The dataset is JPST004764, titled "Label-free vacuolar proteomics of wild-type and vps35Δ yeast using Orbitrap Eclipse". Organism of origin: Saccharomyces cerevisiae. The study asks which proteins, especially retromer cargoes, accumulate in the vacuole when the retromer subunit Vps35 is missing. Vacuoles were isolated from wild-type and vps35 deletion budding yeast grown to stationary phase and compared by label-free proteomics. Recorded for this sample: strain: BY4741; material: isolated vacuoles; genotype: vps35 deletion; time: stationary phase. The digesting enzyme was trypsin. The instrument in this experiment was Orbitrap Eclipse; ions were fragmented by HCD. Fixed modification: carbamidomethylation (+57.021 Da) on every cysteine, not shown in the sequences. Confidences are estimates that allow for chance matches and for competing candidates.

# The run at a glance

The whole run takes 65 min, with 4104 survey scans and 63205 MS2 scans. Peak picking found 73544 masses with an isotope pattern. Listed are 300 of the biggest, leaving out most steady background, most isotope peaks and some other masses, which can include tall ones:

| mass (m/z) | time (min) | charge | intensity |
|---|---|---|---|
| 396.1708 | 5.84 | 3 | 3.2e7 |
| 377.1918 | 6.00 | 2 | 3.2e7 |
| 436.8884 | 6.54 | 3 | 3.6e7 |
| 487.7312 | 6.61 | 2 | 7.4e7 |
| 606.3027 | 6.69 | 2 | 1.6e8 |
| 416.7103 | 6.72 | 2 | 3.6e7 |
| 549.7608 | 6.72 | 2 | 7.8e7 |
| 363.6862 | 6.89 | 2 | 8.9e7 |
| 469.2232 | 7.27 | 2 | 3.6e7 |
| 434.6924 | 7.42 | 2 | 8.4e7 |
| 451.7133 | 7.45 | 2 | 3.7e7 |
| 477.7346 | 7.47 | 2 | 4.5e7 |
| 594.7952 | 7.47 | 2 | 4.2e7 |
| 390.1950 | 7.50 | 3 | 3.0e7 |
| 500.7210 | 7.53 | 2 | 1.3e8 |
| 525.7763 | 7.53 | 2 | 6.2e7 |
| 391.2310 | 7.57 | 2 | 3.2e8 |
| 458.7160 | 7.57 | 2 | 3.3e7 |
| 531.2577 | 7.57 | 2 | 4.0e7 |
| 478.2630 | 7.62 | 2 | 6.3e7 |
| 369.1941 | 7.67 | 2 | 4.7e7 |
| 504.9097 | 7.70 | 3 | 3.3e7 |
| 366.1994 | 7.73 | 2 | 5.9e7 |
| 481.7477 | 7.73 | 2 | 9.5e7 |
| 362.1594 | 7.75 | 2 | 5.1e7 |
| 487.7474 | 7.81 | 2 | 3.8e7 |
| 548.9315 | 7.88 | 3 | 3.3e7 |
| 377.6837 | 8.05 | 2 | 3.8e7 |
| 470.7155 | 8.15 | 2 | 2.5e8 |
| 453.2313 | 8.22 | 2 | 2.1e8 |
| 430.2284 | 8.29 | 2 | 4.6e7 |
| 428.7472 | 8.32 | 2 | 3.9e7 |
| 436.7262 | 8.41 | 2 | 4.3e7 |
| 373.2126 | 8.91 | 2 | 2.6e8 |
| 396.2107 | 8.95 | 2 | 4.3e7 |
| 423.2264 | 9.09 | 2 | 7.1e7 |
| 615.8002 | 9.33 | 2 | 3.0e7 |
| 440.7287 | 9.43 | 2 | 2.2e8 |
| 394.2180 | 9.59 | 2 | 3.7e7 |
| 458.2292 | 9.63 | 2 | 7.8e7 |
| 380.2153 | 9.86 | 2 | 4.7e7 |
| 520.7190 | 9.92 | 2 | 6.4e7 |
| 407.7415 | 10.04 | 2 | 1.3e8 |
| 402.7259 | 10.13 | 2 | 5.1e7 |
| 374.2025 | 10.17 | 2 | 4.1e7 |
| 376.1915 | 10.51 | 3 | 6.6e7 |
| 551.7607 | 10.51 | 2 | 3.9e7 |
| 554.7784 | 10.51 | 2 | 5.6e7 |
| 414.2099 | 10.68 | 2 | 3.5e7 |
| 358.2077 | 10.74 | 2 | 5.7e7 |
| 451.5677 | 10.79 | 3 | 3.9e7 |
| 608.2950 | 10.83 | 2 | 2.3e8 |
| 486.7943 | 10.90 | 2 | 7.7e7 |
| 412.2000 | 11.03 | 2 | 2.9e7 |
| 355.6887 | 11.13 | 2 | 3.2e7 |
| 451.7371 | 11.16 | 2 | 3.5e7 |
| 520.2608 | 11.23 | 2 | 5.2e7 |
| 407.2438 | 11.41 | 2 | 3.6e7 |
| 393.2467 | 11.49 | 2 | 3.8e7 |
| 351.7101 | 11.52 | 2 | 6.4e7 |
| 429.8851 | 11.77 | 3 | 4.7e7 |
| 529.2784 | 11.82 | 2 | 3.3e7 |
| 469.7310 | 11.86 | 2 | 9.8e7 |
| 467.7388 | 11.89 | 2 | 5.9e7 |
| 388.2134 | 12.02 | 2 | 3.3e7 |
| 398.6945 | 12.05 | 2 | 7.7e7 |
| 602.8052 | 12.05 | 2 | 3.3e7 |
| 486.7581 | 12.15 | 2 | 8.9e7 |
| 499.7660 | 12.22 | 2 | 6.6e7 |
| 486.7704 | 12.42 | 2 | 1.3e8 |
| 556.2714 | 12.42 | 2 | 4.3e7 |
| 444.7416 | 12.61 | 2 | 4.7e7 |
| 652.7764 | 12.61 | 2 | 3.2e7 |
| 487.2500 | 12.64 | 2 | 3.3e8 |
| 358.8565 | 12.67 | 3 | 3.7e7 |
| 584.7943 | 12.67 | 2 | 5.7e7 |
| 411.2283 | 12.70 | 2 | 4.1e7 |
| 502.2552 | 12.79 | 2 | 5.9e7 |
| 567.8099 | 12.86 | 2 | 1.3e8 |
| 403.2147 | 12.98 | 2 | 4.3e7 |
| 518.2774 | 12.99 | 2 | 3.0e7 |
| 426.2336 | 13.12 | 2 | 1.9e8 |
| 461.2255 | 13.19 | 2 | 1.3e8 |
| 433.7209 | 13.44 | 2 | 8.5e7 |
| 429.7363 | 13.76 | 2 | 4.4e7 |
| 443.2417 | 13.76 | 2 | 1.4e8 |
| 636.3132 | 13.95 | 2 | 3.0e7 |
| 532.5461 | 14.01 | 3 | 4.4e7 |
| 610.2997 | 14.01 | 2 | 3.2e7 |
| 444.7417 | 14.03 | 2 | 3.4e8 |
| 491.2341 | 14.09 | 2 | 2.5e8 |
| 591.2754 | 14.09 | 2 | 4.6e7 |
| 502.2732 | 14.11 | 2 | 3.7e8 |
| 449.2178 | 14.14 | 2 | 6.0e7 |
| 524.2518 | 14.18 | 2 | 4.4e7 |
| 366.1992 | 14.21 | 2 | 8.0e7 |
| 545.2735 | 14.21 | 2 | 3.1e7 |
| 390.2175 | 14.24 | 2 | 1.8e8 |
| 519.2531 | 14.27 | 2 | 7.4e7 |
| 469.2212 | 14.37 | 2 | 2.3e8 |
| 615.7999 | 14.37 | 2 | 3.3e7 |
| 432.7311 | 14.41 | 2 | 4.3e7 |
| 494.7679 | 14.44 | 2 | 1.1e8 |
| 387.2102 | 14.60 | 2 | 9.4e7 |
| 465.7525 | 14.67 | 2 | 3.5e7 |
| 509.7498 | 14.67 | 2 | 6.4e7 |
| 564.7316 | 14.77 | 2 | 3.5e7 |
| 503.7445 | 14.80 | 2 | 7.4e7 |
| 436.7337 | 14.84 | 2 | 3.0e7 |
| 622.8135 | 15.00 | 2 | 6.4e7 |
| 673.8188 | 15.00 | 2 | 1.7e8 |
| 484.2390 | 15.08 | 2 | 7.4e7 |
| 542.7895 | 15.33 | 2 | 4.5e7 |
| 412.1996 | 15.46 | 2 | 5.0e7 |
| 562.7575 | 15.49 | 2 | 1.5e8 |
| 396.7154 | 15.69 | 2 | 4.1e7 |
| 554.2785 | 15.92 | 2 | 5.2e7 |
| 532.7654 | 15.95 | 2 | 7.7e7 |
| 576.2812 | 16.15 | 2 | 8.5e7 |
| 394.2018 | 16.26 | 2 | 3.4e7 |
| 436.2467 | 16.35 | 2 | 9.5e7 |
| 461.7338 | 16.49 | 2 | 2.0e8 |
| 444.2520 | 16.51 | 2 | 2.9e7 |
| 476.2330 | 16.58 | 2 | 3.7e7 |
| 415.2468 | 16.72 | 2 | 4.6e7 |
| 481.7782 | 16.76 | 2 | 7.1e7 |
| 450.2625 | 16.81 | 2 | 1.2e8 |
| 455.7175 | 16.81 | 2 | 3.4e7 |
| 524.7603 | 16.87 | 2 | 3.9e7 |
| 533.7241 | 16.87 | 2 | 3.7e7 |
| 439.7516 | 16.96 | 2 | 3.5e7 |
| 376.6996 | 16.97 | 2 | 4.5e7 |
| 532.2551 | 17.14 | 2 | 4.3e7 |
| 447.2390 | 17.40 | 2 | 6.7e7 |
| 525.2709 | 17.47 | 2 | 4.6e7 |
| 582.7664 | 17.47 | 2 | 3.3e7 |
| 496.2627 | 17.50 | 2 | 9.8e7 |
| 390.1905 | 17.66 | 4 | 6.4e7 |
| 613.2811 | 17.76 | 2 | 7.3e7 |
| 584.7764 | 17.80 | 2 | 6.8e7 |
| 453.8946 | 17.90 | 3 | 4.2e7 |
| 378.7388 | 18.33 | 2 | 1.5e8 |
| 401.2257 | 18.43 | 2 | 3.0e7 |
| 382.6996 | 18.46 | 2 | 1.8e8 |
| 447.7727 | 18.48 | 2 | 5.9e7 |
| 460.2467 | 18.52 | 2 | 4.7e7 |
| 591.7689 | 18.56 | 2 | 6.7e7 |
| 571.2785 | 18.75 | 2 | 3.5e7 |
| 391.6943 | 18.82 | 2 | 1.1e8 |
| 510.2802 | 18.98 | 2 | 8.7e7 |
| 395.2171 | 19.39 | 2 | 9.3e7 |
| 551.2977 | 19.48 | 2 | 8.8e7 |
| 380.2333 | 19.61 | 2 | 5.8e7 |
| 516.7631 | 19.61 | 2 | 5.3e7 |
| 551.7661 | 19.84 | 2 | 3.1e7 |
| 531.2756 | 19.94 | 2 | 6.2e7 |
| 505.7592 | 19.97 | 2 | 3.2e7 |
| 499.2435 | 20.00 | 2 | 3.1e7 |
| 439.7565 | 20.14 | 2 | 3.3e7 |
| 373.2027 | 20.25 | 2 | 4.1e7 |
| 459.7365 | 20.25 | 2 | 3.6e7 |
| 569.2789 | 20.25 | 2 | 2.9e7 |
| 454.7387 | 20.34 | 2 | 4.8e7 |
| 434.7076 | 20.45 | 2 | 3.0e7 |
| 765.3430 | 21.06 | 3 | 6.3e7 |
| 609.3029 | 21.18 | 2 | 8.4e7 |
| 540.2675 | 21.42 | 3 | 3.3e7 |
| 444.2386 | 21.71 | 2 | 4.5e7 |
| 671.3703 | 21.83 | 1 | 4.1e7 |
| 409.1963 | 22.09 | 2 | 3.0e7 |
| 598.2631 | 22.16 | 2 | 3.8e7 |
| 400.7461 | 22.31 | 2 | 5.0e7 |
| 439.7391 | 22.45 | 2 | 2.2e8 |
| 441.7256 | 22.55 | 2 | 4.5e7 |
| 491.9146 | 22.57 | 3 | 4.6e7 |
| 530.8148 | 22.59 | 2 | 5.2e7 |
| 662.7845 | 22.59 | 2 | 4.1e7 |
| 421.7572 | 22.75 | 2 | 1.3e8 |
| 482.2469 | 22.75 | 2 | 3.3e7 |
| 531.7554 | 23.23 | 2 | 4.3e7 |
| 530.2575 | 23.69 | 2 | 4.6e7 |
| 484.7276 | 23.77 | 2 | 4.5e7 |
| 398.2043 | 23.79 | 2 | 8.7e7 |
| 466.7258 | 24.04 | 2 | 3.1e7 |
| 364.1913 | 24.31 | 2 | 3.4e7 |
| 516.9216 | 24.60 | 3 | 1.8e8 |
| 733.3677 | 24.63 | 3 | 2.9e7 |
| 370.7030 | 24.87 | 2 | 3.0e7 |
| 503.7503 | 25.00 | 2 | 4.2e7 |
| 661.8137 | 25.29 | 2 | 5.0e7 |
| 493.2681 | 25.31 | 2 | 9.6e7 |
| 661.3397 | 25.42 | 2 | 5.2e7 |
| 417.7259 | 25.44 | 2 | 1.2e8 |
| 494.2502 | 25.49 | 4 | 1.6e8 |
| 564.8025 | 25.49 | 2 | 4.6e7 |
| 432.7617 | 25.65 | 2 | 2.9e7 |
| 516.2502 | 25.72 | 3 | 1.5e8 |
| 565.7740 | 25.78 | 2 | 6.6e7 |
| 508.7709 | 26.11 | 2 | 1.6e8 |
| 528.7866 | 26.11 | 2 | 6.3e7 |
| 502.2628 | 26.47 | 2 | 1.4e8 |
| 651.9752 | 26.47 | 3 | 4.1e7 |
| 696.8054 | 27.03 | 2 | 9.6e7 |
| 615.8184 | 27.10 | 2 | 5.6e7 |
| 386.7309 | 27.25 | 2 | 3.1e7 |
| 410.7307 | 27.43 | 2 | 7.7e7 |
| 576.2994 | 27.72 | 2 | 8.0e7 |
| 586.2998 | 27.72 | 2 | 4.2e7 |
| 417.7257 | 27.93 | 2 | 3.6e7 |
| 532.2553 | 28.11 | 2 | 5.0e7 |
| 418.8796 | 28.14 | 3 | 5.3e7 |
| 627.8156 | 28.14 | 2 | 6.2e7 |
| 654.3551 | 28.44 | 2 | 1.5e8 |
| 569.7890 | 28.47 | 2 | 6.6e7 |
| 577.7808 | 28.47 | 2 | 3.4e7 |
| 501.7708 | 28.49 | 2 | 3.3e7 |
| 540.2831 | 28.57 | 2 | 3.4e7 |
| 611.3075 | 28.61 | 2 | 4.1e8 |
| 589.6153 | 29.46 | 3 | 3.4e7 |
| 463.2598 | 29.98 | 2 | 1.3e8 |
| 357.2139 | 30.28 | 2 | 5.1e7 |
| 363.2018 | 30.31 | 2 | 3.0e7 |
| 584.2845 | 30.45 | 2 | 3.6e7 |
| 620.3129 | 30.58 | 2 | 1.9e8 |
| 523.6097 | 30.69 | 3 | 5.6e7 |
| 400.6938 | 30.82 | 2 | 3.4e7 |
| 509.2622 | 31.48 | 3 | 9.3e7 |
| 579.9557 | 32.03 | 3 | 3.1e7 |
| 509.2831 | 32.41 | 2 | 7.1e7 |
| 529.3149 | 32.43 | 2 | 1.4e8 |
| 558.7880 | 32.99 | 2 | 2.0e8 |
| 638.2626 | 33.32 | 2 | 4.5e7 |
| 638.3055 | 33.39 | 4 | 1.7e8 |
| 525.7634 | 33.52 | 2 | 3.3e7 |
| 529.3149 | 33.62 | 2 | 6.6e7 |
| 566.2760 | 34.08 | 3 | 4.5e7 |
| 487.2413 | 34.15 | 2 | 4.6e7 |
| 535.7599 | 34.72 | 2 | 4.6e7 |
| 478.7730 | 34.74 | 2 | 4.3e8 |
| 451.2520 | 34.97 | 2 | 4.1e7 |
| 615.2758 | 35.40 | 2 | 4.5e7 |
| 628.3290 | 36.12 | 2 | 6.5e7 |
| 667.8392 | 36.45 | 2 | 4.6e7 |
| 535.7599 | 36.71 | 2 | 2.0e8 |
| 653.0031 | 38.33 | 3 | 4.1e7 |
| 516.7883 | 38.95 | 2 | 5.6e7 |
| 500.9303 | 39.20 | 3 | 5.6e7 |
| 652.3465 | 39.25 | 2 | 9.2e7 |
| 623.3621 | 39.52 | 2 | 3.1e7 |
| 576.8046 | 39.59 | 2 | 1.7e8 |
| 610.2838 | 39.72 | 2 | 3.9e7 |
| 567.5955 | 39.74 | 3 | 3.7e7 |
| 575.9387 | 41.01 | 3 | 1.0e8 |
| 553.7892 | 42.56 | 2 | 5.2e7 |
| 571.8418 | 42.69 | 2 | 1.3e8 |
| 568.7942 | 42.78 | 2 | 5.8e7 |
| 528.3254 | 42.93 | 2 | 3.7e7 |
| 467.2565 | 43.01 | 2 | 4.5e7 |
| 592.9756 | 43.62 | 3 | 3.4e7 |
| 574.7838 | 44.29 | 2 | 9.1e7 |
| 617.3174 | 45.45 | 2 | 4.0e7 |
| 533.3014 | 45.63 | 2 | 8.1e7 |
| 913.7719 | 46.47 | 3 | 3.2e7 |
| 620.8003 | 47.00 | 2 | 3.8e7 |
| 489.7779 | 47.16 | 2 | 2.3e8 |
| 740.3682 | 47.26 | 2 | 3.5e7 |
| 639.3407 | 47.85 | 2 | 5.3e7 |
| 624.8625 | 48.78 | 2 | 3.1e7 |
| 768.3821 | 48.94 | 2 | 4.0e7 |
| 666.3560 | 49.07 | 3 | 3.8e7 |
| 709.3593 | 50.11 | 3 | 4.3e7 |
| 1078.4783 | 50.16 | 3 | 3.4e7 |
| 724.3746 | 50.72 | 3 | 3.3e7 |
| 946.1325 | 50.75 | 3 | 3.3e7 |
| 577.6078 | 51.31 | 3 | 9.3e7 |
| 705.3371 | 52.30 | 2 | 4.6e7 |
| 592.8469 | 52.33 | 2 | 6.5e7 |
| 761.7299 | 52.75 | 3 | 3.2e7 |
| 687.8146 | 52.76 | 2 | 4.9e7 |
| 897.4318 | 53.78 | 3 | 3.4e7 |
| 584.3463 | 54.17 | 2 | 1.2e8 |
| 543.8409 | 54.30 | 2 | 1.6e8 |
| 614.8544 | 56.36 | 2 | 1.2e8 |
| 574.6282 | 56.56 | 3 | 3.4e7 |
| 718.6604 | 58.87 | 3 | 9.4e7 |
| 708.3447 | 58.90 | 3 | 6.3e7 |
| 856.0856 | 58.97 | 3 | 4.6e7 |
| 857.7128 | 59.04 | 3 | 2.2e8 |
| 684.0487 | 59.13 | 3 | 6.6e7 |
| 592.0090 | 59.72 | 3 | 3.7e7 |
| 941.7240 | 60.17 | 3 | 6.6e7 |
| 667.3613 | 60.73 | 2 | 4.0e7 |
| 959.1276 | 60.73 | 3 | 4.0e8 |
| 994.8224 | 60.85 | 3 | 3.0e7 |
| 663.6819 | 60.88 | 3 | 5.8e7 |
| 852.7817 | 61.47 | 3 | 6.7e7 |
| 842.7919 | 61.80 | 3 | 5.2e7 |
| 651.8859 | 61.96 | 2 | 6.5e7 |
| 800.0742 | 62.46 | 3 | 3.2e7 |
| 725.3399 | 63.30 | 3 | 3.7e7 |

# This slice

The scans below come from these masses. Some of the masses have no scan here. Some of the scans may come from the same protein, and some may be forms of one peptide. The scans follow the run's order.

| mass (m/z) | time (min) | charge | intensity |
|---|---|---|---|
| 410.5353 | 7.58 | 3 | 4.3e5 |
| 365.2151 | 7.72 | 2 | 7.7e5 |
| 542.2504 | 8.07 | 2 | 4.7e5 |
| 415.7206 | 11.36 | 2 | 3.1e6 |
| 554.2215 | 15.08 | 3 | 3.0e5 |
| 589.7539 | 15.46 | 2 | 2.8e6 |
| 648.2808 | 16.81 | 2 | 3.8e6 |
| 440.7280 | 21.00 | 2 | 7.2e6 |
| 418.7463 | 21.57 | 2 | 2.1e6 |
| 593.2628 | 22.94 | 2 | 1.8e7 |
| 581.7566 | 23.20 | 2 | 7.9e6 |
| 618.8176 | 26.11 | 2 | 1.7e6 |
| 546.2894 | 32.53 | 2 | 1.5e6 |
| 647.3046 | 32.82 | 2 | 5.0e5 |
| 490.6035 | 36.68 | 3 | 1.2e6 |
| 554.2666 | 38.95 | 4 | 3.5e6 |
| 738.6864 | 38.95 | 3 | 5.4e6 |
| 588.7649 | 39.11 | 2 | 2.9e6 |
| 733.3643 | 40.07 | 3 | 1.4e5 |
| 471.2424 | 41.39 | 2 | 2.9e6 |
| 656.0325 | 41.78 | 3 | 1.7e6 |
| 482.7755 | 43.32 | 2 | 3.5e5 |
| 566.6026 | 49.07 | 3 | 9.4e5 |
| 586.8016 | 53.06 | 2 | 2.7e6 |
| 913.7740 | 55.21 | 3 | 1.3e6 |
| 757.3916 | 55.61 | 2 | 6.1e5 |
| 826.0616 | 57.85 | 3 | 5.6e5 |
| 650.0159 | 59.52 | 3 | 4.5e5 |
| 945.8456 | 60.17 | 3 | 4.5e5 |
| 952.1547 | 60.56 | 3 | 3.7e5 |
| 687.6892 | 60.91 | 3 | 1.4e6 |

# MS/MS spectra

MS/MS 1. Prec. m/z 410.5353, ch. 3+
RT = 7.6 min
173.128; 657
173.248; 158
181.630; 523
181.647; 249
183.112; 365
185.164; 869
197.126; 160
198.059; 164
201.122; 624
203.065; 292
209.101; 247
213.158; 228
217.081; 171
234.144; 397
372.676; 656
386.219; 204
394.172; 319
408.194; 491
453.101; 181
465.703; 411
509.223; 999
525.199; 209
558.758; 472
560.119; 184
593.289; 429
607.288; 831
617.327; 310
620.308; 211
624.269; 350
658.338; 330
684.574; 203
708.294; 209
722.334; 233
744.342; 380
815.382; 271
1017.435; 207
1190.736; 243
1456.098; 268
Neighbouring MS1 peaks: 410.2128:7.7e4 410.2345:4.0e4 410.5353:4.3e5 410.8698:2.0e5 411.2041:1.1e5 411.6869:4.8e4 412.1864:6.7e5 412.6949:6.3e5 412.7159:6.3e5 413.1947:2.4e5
Peak labels:
- 185.164: a2
- 203.065: int. SD
- 209.101: int. AH
- 213.158: b2
- 234.144: y2
- 372.676: y6^2
- 394.172: y3
- 408.194: y7^2
- 465.703: y8^2
- 509.223: y9^2
- 558.758: y10^2
- 607.288: y5
- 744.342: y6
- 815.382: y7
- 1017.435: y9
Leading candidate: IVSDAHNVCSK - 0.99
From: Rab GDP-dissociation inhibitor (GDI1, P39958)

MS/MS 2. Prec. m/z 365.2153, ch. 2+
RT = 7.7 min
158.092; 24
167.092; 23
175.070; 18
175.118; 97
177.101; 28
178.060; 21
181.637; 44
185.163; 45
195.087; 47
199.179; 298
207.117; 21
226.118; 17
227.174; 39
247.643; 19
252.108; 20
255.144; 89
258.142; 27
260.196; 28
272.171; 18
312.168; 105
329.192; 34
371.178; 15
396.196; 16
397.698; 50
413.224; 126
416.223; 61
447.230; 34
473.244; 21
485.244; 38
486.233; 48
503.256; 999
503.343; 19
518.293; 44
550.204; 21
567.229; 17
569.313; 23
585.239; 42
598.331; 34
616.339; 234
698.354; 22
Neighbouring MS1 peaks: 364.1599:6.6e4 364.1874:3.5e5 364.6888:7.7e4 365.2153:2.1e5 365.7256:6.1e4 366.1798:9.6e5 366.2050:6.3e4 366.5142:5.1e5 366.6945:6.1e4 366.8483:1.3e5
Peak labels:
- 158.092: y1-NH3
- 175.070: int. SS
- 175.118: y1
- 199.179: a2
- 227.174: b2
- 255.144: y2-NH3
- 272.171: y2
- 312.168: y3-NH3
- 329.192: y3
- 416.223: y4
- 485.244: y5-H2O
- 486.233: y5-NH3
- 503.256: y5
- 598.331: y6-H2O
- 616.339: y6
Leading candidate: IISSGPR - 0.99
From: Coatomer subunit alpha (COP1, P53622)
Apparently also in the isolation window: GHGFEGVTHR, charge 3, m/z 366.18; its peaks: b2 195.087, b3 252.108, y3 413.224, y5 569.313, b6 585.239, y6 698.354

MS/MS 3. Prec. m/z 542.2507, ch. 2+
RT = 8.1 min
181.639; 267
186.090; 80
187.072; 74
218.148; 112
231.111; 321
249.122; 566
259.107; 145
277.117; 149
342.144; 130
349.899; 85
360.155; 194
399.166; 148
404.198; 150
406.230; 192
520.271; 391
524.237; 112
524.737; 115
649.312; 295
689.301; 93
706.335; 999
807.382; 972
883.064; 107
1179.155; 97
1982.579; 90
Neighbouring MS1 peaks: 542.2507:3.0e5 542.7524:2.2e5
Peak labels:
- 187.072: int. GE
- 218.148: y2
- 249.122: a2
- 259.107: b2-H2O
- 277.117: b2
- 360.155: b3-H2O
- 404.198: y8^2
- 406.230: y4
- 520.271: y5
- 649.312: y6
- 689.301: y7-NH3
- 706.335: y7
- 807.382: y8
Leading candidate: EFTGENSTAK - 0.99
From: Choline-phosphate cytidylyltransferase (PCT1, P13259)

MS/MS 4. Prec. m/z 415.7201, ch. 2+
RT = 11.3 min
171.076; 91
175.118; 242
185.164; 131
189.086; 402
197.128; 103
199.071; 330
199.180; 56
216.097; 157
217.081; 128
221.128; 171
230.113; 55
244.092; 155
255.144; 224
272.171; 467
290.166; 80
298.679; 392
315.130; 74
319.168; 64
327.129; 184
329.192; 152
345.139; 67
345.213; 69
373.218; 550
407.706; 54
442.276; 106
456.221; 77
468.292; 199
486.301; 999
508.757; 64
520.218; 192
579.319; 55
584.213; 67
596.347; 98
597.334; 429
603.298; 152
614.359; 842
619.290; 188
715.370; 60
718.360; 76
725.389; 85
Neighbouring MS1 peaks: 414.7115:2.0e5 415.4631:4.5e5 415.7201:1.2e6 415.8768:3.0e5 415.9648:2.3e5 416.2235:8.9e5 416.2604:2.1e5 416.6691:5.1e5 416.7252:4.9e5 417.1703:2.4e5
Peak labels:
- 175.118: y1
- 189.086: a2
- 199.071: b2-H2O
- 217.081: b2
- 230.113: int. TQ
- 255.144: y2-NH3
- 272.171: y2
- 298.679: y5-H2O^2
- 327.129: b3-H2O
- 345.139: b3
- 373.218: y3
- 468.292: y4-H2O
- 486.301: y4
- 596.347: y5-H2O
- 597.334: y5-NH3
- 614.359: y5
Leading candidate: DTQLTPR - 0.99
From: Choline-phosphate cytidylyltransferase (PCT1, P13259)

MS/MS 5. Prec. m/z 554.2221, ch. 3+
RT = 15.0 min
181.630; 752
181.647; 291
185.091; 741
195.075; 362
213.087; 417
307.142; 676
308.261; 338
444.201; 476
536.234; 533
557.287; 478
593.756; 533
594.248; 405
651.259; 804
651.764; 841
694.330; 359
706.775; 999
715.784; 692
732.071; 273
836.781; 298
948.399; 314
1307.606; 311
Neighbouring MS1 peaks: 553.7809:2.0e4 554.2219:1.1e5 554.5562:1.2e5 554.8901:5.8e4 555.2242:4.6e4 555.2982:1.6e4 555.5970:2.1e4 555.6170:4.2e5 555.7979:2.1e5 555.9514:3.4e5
Peak labels:
- 213.087: b2-H2O
- 307.142: y2
- 444.201: y3
- 536.234: y8^2
- 557.287: y4
- 593.756: y9^2
- 651.259: y10^2
- 651.764: y10^2 isotope
- 706.775: y11-H2O^2
- 715.784: y11^2
Leading candidate: ETEDDDFDHLHCK - 0.99
From: Respiratory growth induced protein 1 (RGI1, P40043)

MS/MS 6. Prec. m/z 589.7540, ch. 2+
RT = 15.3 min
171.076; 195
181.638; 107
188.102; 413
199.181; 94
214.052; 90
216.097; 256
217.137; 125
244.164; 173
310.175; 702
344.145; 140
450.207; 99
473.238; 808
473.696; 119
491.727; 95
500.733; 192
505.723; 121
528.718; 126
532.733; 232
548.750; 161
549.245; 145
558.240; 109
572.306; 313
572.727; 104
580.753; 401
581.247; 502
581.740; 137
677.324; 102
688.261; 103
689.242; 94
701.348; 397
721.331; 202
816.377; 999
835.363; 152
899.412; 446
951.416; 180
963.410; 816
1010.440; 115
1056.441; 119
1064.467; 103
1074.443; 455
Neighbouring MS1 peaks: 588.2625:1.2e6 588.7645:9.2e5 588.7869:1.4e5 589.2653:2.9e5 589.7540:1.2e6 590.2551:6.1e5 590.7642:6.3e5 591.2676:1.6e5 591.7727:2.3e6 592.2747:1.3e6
Peak labels:
- 188.102: a2
- 216.097: b2
- 310.175: y2
- 344.145: int. DEV
- 473.238: y3
- 473.696: y7-NH3^2
- 500.733: y8-CH4SO^2
- 532.733: y8^2
- 572.306: y4
- 580.753: p-H2O^2
- 688.261: b6-H2O
- 689.242: b6-NH3
- 701.348: y5
- 816.377: y6
- 899.412: y7-CH4SO
- 963.410: y7
- 1064.467: y8
Leading candidate: NTM(ox)DEVYYK - 0.99
From: Rab GDP-dissociation inhibitor (GDI1, P39958)

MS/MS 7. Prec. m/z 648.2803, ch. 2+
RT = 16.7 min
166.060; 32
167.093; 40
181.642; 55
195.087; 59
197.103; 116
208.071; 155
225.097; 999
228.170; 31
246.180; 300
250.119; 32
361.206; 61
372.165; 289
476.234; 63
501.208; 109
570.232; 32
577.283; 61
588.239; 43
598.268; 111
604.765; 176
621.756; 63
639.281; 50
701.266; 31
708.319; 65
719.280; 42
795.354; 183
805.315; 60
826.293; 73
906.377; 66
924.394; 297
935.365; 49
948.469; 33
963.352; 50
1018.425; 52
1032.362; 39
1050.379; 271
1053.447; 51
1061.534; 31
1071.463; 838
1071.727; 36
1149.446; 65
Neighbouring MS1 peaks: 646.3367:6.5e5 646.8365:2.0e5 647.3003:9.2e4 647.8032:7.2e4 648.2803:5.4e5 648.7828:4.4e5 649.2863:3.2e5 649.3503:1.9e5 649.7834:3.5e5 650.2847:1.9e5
Peak labels:
- 197.103: a2
- 225.097: b2
- 228.170: y2-H2O
- 246.180: y2
- 361.206: y3
- 372.165: b3
- 476.234: y4
- 501.208: b4
- 570.232: b5-H2O
- 577.283: y5
- 588.239: b5
- 604.765: y10^2
- 639.281: p-H2O^2
- 701.266: b6-H2O
- 708.319: y6
- 719.280: b6
- 795.354: y7
- 906.377: y8-H2O
- 924.394: y8
- 1032.362: b9-H2O
- 1050.379: b9
- 1053.447: y9-H2O
- 1071.463: y9
- 1149.446: b10
Leading candidate: SHFESMTDDVK - 0.99
From: Rab GDP-dissociation inhibitor (GDI1, P39958)

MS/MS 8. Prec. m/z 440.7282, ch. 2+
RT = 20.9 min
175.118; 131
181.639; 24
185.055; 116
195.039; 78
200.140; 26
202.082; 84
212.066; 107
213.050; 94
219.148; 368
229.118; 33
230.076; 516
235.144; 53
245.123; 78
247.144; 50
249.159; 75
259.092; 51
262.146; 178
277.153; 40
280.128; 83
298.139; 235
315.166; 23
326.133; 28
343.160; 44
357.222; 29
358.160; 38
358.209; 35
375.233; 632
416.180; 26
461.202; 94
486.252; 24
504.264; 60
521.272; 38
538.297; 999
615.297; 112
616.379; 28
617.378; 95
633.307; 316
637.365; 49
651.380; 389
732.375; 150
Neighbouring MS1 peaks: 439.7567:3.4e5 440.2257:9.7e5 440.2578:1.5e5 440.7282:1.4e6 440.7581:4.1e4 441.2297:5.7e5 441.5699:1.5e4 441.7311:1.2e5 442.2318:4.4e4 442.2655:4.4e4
Peak labels:
- 175.118: y1
- 202.082: a2
- 212.066: b2-H2O
- 213.050: b2-NH3
- 230.076: b2
- 245.123: y2-NH3
- 249.159: int. IY-CO
- 277.153: int. IY
- 315.166: a3
- 326.133: b3-NH3
- 343.160: b3
- 357.222: y3-H2O
- 358.209: y3-NH3
- 375.233: y3
- 521.272: y4-NH3
- 538.297: y4
- 651.380: y5
Leading candidate: DNIYLSR - 0.99
From: Rab GDP-dissociation inhibitor (GDI1, P39958)

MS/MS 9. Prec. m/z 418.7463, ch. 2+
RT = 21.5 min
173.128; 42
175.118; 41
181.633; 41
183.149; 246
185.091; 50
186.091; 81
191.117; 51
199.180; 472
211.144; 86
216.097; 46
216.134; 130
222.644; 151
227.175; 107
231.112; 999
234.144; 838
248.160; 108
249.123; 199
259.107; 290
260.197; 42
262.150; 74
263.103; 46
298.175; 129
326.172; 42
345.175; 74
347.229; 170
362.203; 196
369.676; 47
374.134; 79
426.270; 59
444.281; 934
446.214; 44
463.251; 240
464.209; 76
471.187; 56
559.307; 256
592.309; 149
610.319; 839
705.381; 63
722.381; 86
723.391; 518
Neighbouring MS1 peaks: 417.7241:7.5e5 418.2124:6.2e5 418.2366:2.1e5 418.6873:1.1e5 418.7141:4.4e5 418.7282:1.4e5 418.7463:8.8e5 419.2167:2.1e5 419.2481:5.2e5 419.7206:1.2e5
Peak labels:
- 199.180: a2
- 227.175: b2
- 248.160: y2
- 345.175: y3-NH3
- 362.203: y3
- 463.251: y4
- 592.309: y5-H2O
- 610.319: y5
Leading candidate: ILFTNTK - 0.99
From: Uncharacterized membrane protein YCR061W (YCR061W, P25639)

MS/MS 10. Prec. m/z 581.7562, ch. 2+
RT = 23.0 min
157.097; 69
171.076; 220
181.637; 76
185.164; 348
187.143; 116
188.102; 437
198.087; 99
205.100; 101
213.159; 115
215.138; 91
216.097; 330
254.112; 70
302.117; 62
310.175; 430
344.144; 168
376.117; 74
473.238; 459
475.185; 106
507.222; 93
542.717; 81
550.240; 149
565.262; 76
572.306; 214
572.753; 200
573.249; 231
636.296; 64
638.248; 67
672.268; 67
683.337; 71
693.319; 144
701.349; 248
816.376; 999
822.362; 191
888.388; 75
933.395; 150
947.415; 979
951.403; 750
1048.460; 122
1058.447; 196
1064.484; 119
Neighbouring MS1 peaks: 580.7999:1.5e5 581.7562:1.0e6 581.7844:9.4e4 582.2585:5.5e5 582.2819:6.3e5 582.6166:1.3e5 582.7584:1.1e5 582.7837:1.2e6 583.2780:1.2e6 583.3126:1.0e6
Relative to scan 6, the neutral mass is about 16.00 Da lighter. The peaks in common include that scan's b2, y2, y3, y4, y5 and y6. Moved by the same mass: scan 6's y7 to 947.415, y8 to 1048.460.
Peak labels:
- 188.102: a2
- 198.087: b2-H2O
- 216.097: b2
- 310.175: y2
- 344.144: int. DEV
- 376.117: int. MDE
- 473.238: y3
- 475.185: int. MDEV
- 572.306: y4
- 572.753: p-H2O^2
- 573.249: p-H2O^2 isotope
- 672.268: b6-H2O
- 683.337: y5-H2O
- 701.349: y5
- 816.376: y6
- 947.415: y7
- 1048.460: y8
Leading candidate: NTMDEVYYK - 0.99
From: Rab GDP-dissociation inhibitor (GDI1, P39958)
Apparently also in the isolation window: VIEEWSTGDK, charge 2, m/z 582.28; its peaks: b2 213.159, y6 693.319, y7 822.362, y8 951.403, y9 1064.484

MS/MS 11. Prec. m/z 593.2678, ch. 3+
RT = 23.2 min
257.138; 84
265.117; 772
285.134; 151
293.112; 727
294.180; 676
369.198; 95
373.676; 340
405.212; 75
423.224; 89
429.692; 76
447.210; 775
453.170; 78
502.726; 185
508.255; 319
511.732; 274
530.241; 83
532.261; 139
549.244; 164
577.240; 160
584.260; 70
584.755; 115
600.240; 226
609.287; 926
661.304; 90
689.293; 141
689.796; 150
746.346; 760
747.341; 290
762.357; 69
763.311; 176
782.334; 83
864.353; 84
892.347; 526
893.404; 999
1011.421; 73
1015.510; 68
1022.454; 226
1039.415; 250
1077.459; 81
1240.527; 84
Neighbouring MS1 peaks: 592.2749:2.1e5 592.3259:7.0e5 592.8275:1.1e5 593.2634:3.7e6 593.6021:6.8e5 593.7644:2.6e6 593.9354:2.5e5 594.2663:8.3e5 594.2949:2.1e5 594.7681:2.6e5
Peak labels:
- 369.198: y3
- 532.261: y4
- 661.304: y5
- 689.293: y11^2
- 689.796: y11^2 isotope
- 762.357: y6
- 782.334: y12^2
- 1077.459: y9
- 1240.527: y10
Leading candidate: ITWHYGEETEYHGR - 0.90
From: Respiratory growth induced protein 1 (RGI1, P40043)

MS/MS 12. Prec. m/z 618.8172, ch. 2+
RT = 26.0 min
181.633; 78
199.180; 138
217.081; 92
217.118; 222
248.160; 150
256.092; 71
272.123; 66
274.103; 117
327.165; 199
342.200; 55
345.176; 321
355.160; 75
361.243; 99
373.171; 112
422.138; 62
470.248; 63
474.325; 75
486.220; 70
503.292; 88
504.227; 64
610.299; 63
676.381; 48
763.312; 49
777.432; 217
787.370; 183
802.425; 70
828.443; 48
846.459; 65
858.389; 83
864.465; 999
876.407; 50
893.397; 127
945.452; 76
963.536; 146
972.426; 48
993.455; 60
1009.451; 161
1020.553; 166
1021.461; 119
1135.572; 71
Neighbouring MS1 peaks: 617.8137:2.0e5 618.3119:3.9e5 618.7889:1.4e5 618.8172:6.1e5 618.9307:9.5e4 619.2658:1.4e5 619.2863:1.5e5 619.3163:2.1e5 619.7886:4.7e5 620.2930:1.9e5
Peak labels:
- 217.081: b2
- 248.160: y2
- 256.092: b3-H2O
- 272.123: int. DGV
- 274.103: b3
- 342.200: int. DII
- 345.176: a4
- 355.160: b4-H2O
- 361.243: y3
- 373.171: b4
- 474.325: y4
- 610.299: p-NH3^2
- 676.381: y6
- 763.312: b8
- 777.432: y7
- 846.459: y8-H2O
- 858.389: b9-H2O
- 864.465: y8
- 963.536: y9
- 1020.553: y10
- 1135.572: y11
Leading candidate: TDGVSTSDIITK - 0.99
From: Choline-phosphate cytidylyltransferase (PCT1, P13259) (or a close relative)

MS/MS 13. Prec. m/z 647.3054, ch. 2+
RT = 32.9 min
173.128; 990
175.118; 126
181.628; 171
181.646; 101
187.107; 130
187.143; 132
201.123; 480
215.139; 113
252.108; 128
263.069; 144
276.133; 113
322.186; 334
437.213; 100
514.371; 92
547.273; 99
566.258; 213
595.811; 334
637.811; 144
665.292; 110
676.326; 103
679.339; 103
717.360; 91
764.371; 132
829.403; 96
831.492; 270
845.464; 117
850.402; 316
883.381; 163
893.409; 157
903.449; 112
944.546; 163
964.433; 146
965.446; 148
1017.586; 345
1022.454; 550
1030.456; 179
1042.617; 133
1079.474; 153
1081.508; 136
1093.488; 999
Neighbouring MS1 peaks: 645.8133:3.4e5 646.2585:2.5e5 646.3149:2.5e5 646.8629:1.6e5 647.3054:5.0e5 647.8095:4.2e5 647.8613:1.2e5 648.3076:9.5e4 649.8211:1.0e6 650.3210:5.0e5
Peak labels:
- 173.128: a2
- 175.118: y1
- 201.123: b2
- 322.186: y2
- 437.213: y3
- 566.258: y4
- 679.339: y5
- 850.402: y7
- 1022.454: y9
- 1093.488: y10
Leading candidate: SIAGDGNIEDFR - 0.99
From: Dynamin-related protein DNM1 (DNM1, P54861)

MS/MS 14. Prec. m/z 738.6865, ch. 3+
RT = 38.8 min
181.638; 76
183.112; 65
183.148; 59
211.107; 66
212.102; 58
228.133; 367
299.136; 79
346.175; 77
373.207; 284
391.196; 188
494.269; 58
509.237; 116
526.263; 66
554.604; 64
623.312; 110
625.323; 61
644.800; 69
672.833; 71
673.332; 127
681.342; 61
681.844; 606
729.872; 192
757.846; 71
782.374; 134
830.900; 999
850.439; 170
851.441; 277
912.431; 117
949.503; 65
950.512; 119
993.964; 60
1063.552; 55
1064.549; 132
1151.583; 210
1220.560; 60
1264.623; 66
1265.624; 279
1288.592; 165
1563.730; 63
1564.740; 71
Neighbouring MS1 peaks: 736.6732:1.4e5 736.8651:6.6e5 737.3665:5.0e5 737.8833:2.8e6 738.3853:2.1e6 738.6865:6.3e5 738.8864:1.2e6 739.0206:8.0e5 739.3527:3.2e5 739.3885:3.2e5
Peak labels:
- 211.107: b2-NH3
- 228.133: b2
- 373.207: y3
- 391.196: b3
- 782.374: y13^2
- 830.900: y14^2
- 912.431: y15^2
- 993.964: y16^2
- 1220.560: y10
- 1563.730: y13
- 1564.740: y13 isotope
Leading candidate: LNYYPPFVLHESHEDPEK - 0.90
From: Respiratory growth induced protein 1 (RGI1, P40043)

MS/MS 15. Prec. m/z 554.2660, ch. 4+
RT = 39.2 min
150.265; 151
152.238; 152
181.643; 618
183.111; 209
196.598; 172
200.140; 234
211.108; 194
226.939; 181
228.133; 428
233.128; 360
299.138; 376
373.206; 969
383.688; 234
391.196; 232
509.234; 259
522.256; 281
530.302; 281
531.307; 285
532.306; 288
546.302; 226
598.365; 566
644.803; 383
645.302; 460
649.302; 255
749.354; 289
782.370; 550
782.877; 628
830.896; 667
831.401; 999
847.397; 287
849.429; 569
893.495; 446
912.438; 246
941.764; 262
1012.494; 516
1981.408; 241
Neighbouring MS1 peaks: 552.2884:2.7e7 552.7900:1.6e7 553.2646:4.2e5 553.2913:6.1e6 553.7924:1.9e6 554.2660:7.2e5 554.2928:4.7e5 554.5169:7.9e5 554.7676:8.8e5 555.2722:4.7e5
The same neutral mass as scan 14, at another charge and at about the same time. Shared peaks include that scan's b2, b3, y3, y13^2 and y14^2.
Peak labels:
- 200.140: a2
- 211.108: b2-NH3
- 228.133: b2
- 373.206: y3
- 391.196: b3
- 782.370: y13^2
- 782.877: y13^2 isotope
- 830.896: y14^2
- 831.401: y14^2 isotope
Leading candidate: LNYYPPFVLHESHEDPEK - 0.90
From: Respiratory growth induced protein 1 (RGI1, P40043)

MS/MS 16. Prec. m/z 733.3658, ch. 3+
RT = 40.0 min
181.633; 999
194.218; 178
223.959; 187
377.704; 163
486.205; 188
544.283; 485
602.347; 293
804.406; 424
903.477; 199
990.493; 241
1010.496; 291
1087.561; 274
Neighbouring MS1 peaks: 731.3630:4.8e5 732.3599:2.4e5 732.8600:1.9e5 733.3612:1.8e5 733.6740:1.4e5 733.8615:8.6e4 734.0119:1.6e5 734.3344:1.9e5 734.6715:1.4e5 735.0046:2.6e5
Peak labels:
- 544.283: y11^2
- 602.347: y6
- 804.406: y8
- 903.477: y9
- 990.493: y10
- 1010.496: b8
- 1087.561: y11
Leading candidate: TYKPIYEDTPSVSDPLTGSK - 0.90
From: Coatomer subunit alpha (COP1, P53622)

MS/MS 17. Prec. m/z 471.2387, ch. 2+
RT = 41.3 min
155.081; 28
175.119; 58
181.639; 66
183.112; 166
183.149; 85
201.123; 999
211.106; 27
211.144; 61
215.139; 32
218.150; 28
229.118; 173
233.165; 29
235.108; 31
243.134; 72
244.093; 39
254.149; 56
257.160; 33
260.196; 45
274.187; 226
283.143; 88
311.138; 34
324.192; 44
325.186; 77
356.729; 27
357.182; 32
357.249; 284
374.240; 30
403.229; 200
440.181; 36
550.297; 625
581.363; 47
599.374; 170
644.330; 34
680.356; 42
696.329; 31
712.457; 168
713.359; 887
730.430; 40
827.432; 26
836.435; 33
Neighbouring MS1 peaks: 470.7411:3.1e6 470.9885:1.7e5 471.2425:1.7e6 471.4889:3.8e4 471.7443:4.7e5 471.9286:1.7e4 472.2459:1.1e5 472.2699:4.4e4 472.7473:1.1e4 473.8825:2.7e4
Peak labels:
- 175.119: y1
- 201.123: a2
- 211.106: b2-H2O
- 229.118: b2
- 257.160: y2-NH3
- 274.187: y2
- 283.143: int. YF-CO
- 311.138: int. YF
- 357.182: y5^2
- 403.229: y3
- 440.181: int. YFE
- 550.297: y4
- 696.329: y5-NH3
- 713.359: y5
Leading candidate: DLYFEVR - 0.99
From: Choline-phosphate cytidylyltransferase (PCT1, P13259)

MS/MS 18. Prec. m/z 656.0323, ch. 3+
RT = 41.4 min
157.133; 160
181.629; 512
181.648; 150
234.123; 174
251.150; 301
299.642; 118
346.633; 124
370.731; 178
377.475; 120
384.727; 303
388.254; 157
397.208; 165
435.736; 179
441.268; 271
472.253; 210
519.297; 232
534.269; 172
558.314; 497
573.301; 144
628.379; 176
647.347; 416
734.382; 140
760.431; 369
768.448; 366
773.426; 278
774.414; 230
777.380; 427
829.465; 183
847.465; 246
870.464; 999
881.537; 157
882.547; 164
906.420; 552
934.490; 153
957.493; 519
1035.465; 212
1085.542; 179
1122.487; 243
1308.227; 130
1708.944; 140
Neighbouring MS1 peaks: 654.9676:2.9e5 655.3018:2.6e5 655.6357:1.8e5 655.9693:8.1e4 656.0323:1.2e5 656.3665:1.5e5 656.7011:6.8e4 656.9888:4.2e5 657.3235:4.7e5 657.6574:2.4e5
Peak labels:
- 251.150: b2
- 384.727: b7^2
- 435.736: y8^2
- 441.268: b8^2
- 472.253: y4
- 534.269: y10-H2O^2
- 558.314: b5
- 573.301: y5
- 768.448: b7
- 773.426: y7
- 870.464: y8
- 881.537: b8
- 882.547: b8 isotope
- 957.493: y9
- 1085.542: y10
Leading candidate: HLHGLPILQSPSLTPAER - 0.99
From: Uncharacterized membrane protein YCR061W (YCR061W, P25639)

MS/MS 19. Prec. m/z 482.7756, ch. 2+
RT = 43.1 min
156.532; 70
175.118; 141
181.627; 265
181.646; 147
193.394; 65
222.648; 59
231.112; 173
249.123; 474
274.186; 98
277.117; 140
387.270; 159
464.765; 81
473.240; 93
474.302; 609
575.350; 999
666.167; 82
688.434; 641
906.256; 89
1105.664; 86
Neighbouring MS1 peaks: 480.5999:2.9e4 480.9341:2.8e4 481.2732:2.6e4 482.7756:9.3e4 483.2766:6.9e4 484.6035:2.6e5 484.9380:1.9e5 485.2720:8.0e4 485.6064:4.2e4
Peak labels:
- 175.118: y1
- 249.123: a2
- 274.186: y2
- 277.117: b2
- 387.270: y3
- 473.240: b4-H2O
- 474.302: y4
- 575.350: y5
- 688.434: y6
Leading candidate: EFLTSLVR - 0.99
From: Maintenance of mitochondrial morphology protein 1 (MMM1, P41800)

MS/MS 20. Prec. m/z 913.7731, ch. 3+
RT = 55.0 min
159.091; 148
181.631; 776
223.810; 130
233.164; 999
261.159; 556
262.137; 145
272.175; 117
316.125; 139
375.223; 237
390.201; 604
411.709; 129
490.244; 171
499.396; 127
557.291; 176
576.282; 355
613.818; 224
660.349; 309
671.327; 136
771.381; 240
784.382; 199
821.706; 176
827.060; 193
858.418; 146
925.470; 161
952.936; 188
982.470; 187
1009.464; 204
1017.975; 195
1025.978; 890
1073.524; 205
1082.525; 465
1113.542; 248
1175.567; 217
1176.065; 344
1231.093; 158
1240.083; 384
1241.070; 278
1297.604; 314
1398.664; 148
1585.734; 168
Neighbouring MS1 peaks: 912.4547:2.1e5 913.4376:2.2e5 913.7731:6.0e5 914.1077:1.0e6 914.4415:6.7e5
Peak labels:
- 159.091: imm(W)
- 233.164: a2
- 261.159: b2
- 262.137: y2
- 375.223: y3
- 390.201: b3
- 490.244: y4
- 557.291: y10^2
- 576.282: b4
- 613.818: y11^2
- 660.349: y6
- 671.327: y12^2
- 771.381: y7-NH3
- 827.060: y21^3
- 925.470: y8
- 982.470: y17^2
- 1025.978: y18^2
- 1073.524: y19-H2O^2
- 1082.525: y19^2
- 1113.542: y10
- 1175.567: y20^2
- 1176.065: y20^2 isotope
- 1231.093: b21-NH3^2
- 1240.083: y21^2
- 1398.664: b11
- 1585.734: y14
Leading candidate: FLEWISSYKEDDLSTHQGLDLDK - 0.99
From: Rab GDP-dissociation inhibitor (GDI1, P39958)

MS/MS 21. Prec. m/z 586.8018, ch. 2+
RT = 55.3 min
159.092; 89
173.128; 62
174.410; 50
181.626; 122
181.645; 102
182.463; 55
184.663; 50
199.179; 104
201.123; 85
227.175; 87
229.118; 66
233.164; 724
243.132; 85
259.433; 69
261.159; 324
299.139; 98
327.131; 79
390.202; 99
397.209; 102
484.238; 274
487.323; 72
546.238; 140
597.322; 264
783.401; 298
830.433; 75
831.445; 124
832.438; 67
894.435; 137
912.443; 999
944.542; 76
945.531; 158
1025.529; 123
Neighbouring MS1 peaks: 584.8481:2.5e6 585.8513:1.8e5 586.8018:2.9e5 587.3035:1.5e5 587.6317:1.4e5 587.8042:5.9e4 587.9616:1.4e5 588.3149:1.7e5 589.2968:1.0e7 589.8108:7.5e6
Peak labels:
- 159.092: imm(W)
- 173.128: int. IS-CO
- 201.123: int. IS
- 233.164: a2
- 243.132: int. LE
- 261.159: b2
- 390.202: b3
- 397.209: y3
- 484.238: y4
- 597.322: y5
- 783.401: y6
- 894.435: y7-H2O
- 912.443: y7
- 1025.529: y8
Leading candidate: FLEWISSYK - 0.99
From: Rab GDP-dissociation inhibitor (GDI1, P39958)

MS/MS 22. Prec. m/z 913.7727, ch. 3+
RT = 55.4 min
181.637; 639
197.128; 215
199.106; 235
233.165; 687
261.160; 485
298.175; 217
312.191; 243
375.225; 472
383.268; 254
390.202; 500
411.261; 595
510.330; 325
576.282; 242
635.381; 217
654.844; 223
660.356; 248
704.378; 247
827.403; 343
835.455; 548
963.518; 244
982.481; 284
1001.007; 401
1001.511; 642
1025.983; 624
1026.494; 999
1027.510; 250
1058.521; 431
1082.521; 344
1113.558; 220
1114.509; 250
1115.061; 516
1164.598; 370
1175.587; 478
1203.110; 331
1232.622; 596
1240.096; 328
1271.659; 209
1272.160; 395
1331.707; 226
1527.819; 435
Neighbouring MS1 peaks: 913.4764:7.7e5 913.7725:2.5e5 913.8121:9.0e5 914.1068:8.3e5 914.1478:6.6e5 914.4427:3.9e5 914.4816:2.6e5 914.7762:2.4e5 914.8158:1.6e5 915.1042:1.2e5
The same precursor as scan 20 and at about the same time. The peaks in common include scan 20's b3, b4, y3, y6, y10, y18^2, y19^2 and y21^2.
Peak labels:
- 233.165: a2
- 261.160: b2
- 375.225: y3
- 390.202: b3
- 576.282: b4
- 660.356: y6
- 1025.983: y18^2
- 1026.494: b8
- 1082.521: y19^2
- 1113.558: y10
- 1240.096: y21^2
Leading candidate: FLEWISSYKEDDLSTHQGLDLDK - 0.90
From: Rab GDP-dissociation inhibitor (GDI1, P39958)

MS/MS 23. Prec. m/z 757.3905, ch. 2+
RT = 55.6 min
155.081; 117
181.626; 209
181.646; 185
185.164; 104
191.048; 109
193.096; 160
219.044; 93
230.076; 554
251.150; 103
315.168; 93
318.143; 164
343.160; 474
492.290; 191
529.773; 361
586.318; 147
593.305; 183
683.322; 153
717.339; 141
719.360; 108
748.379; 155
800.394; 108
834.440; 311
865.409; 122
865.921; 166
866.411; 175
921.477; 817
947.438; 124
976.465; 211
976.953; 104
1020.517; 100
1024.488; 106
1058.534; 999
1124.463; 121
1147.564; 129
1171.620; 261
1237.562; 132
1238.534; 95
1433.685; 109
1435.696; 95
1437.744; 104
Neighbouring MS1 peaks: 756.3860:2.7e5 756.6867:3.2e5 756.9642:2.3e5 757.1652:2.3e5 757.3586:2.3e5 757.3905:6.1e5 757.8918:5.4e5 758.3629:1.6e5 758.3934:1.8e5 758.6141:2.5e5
Peak labels:
- 230.076: b2
- 251.150: int. LH
- 315.168: a3
- 343.160: b3
- 492.290: y4
- 529.773: y9^2
- 586.318: y10^2
- 593.305: b5
- 748.379: p-H2O^2
- 834.440: y7
- 921.477: y8
- 1058.534: y9
- 1171.620: y10
Leading candidate: DNILHSLNDFIGR - 0.99
From: Maintenance of mitochondrial morphology protein 1 (MMM1, P41800)

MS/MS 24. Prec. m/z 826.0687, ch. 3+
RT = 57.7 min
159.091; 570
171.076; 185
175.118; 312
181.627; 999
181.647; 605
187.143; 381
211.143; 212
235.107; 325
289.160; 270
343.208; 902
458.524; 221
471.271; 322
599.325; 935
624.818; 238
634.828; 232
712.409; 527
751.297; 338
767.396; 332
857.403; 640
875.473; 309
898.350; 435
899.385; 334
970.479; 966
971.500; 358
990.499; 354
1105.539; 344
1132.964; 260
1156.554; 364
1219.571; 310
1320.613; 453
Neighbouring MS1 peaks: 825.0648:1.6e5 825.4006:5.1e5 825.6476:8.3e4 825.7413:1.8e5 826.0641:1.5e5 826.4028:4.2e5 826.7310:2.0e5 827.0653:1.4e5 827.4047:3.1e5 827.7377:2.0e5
Peak labels:
- 159.091: imm(W)
- 175.118: y1
- 343.208: y3
- 471.271: y4
- 599.325: y5
- 712.409: y6
- 857.403: b8
- 875.473: y7
- 970.479: b9
- 990.499: y8
- 1105.539: y9
- 1156.554: b10
- 1219.571: y10
- 1320.613: y11
Leading candidate: EFIGHAMALWTNDDYLQQPAR - 0.90
From: Rab GDP-dissociation inhibitor (GDI1, P39958)

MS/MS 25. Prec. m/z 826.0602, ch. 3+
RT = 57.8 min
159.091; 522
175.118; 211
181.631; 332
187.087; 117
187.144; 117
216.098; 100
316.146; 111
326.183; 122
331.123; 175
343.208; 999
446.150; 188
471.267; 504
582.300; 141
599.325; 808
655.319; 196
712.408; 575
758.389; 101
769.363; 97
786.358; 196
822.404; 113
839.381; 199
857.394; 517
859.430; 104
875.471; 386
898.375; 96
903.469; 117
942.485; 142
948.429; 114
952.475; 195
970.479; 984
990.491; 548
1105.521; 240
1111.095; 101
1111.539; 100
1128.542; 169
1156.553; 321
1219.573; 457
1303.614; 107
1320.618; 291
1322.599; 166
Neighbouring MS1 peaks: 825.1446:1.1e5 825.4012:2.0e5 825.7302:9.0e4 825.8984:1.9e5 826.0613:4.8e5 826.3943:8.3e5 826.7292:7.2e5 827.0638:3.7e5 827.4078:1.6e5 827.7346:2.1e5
Same precursor as scan 24 and at about the same time. Shared peaks include scan 24's y4, y5, y6, y7, y8, y9, y10 and y11.
Peak labels:
- 159.091: imm(W)
- 175.118: y1
- 216.098: int. TN
- 326.183: y3-NH3
- 331.123: int. TND
- 343.208: y3
- 446.150: int. TNDD
- 471.267: y4
- 582.300: y5-NH3
- 599.325: y5
- 655.319: b6
- 712.408: y6
- 786.358: b7
- 839.381: b8-H2O
- 857.394: b8
- 875.471: y7
- 942.485: a9
- 952.475: b9-H2O
- 970.479: b9
- 990.491: y8
- 1105.521: y9
- 1156.553: b10
- 1219.573: y10
- 1320.618: y11
Leading candidate: EFIGHAMALWTNDDYLQQPAR - 0.99
From: Rab GDP-dissociation inhibitor (GDI1, P39958)

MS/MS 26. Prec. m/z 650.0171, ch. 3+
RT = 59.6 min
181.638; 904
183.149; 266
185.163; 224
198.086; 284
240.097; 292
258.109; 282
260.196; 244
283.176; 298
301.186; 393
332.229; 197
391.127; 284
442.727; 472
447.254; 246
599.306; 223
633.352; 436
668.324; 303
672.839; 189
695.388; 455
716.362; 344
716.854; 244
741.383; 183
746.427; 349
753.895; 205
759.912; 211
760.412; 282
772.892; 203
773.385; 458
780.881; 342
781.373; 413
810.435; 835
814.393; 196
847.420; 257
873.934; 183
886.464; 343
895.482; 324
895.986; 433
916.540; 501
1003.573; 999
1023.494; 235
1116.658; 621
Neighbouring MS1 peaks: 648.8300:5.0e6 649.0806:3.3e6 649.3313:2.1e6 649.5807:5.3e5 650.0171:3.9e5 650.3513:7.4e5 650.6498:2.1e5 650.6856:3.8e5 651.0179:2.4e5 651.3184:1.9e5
Peak labels:
- 198.086: b3-H2O
- 332.229: y3
- 391.127: int. TEC
- 447.254: y4
- 633.352: y6
- 695.388: y13^2
- 746.427: y7
- 759.912: y14^2
- 760.412: y14^2 isotope
- 810.435: y15^2
- 895.482: y17^2
- 895.986: y17^2 isotope
- 916.540: y9
- 1003.573: y10
- 1116.658: y11
Leading candidate: GTGITECILSGLLSVDGKK - 0.99
From: Rab GDP-dissociation inhibitor (GDI1, P39958)

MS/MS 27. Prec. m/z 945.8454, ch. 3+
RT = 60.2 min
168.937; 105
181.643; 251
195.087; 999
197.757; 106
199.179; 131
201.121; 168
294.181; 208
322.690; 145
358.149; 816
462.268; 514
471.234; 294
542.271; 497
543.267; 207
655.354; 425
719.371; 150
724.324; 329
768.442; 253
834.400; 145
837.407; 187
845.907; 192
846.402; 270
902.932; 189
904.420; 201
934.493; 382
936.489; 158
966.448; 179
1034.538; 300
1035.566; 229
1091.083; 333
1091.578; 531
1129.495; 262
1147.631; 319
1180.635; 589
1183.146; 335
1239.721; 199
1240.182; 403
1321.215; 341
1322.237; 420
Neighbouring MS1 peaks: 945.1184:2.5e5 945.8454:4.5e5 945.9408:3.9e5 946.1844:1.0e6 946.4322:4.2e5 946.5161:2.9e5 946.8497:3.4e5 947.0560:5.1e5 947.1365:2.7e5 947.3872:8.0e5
Peak labels:
- 195.087: b2
- 201.121: int. IS
- 294.181: y2
- 358.149: b3
- 462.268: y4
- 471.234: b4
- 542.271: b5
- 655.354: b6
- 719.371: int. PHIELE
- 768.442: b7
- 936.489: b17-H2O^2
- 1034.538: y18^2
- 1091.083: y19^2
- 1091.578: y19^2 isotope
- 1147.631: y20^2
- 1180.635: y10
- 1183.146: y21^2
- 1321.215: y23^2
Leading candidate: GHYLAIISTIIETDKPHIELEPAFK - 0.90
From: Rab GDP-dissociation inhibitor (GDI1, P39958)

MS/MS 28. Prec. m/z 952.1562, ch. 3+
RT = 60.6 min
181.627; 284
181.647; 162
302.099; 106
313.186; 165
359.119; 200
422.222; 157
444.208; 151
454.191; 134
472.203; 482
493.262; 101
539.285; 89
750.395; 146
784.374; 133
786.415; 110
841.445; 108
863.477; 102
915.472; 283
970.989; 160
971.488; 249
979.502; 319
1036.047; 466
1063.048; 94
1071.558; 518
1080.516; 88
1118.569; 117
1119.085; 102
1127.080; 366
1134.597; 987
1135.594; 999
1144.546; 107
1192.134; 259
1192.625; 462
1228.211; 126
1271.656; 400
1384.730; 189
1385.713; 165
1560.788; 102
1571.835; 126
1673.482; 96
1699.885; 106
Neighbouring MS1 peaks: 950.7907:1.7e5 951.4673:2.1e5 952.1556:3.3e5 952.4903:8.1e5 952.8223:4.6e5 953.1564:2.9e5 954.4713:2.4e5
Peak labels:
- 302.099: int. DDA
- 313.186: int. AIQ
- 422.222: y4
- 444.208: a5
- 454.191: b5-H2O
- 472.203: b5
- 493.262: y5
- 750.395: y8
- 784.374: b8
- 841.445: y17-NH3^2
- 863.477: y9
- 915.472: y18^2
- 970.989: y19-NH3^2
- 971.488: y19-NH3^2 isotope
- 979.502: y19^2
- 1036.047: y20^2
- 1063.048: y21-NH3^2
- 1071.558: y21^2
- 1127.080: y22-NH3^2
- 1134.597: y12
- 1135.594: y22^2
- 1192.134: y23^2
- 1271.656: y13
- 1384.730: y14
Leading candidate: GLDDAIQALQMQSVLHPSSLGSLATSSK - 0.90
From: Maintenance of mitochondrial morphology protein 1 (MMM1, P41800)

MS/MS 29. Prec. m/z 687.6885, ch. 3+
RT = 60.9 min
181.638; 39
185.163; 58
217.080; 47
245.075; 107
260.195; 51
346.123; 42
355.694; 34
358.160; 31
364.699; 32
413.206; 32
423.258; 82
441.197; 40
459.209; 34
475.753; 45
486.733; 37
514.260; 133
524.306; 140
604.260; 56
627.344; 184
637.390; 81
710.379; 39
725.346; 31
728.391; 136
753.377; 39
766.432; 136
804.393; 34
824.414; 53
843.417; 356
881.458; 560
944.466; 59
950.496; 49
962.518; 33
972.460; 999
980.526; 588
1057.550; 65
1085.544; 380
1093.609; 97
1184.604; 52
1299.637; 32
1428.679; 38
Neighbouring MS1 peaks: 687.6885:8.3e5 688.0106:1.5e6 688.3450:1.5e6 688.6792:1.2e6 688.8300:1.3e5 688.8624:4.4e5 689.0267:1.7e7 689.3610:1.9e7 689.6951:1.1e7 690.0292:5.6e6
Peak labels:
- 475.753: y8^2
- 753.377: b7
- 824.414: b8
- 950.496: y8
Leading candidate: VPANEIEAISSPLM(ox)GIFEK - 0.60
From: Rab GDP-dissociation inhibitor (GDI1, P39958), if the peptide is right

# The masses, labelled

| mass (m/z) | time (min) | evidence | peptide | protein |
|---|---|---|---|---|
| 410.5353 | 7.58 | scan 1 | IVSDAHNVCSK | GDI1 |
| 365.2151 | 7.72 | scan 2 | IISSGPR | COP1 |
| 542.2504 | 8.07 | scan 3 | EFTGENSTAK | PCT1 |
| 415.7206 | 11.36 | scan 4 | DTQLTPR | PCT1 |
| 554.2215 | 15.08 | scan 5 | ETEDDDFDHLHCK | RGI1 |
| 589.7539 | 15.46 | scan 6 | NTM(ox)DEVYYK | GDI1 |
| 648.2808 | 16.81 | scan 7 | SHFESMTDDVK | GDI1 |
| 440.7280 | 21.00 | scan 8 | DNIYLSR | GDI1 |
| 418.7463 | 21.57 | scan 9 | ILFTNTK | YCR061W |
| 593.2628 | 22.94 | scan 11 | ITWHYGEETEYHGR | RGI1 |
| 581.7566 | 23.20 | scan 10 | NTMDEVYYK | GDI1 |
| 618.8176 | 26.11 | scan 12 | TDGVSTSDIITK | PCT1 (or a close relative) |
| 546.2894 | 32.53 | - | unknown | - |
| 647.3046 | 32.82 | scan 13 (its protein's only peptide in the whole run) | SIAGDGNIEDFR | DNM1 (rests on one peptide) |
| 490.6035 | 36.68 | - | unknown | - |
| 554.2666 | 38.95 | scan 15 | LNYYPPFVLHESHEDPEK | RGI1 |
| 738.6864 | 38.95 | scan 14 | LNYYPPFVLHESHEDPEK | RGI1 |
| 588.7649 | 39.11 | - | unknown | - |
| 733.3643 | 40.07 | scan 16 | TYKPIYEDTPSVSDPLTGSK | COP1 |
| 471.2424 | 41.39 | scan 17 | DLYFEVR | PCT1 |
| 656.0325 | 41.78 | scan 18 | HLHGLPILQSPSLTPAER | YCR061W |
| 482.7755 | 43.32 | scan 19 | EFLTSLVR | MMM1 |
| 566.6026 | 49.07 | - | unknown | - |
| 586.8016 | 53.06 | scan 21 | FLEWISSYK | GDI1 |
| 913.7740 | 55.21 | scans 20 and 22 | FLEWISSYKEDDLSTHQGLDLDK | GDI1 |
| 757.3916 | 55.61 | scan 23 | DNILHSLNDFIGR | MMM1 |
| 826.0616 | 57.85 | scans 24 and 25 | EFIGHAMALWTNDDYLQQPAR | GDI1 |
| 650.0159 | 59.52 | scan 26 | GTGITECILSGLLSVDGKK | GDI1 |
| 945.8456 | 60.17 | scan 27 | GHYLAIISTIIETDKPHIELEPAFK | GDI1 |
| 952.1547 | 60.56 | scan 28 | GLDDAIQALQMQSVLHPSSLGSLATSSK | MMM1 |
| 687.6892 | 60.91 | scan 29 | VPANEIEAISSPLM(ox)GIFEK (uncertain) | GDI1, if the peptide is right |

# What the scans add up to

- Scans 1, 6, 7, 8, 10, 20, 21, 22, 24, 25, 26 and 27: 9 peptides of Rab GDP-dissociation inhibitor (GDI1, P39958). These scans cover residues 16-34, 151-182, 191-211, 347-382, 407-413 and 419-429 of its 451 residues. Scan 29 may belong here too.
- Scans 2 and 16: 2 peptides of Coatomer subunit alpha (COP1, P53622). These scans cover residues 1112-1118 and 1153-1172 of its 1201 residues.
- Scans 3, 4, 12 and 17: 4 peptides of Choline-phosphate cytidylyltransferase (PCT1, P13259). These scans cover residues 55-61, 224-235, 293-299 and 354-363 of its 424 residues. 1 of the peptides could also come from a close relative.
- Scans 5, 11, 14 and 15: 3 peptides of Respiratory growth induced protein 1 (RGI1, P40043). These scans cover residues 38-68 and 119-132 of its 161 residues.
- Scans 9 and 18: 2 peptides of Uncharacterized membrane protein YCR061W (YCR061W, P25639). These scans cover residues 63-80 and 299-305 of its 631 residues.
- Scans 19, 23 and 28: 3 peptides of Maintenance of mitochondrial morphology protein 1 (MMM1, P41800). These scans cover residues 64-91, 151-158 and 220-232 of its 426 residues.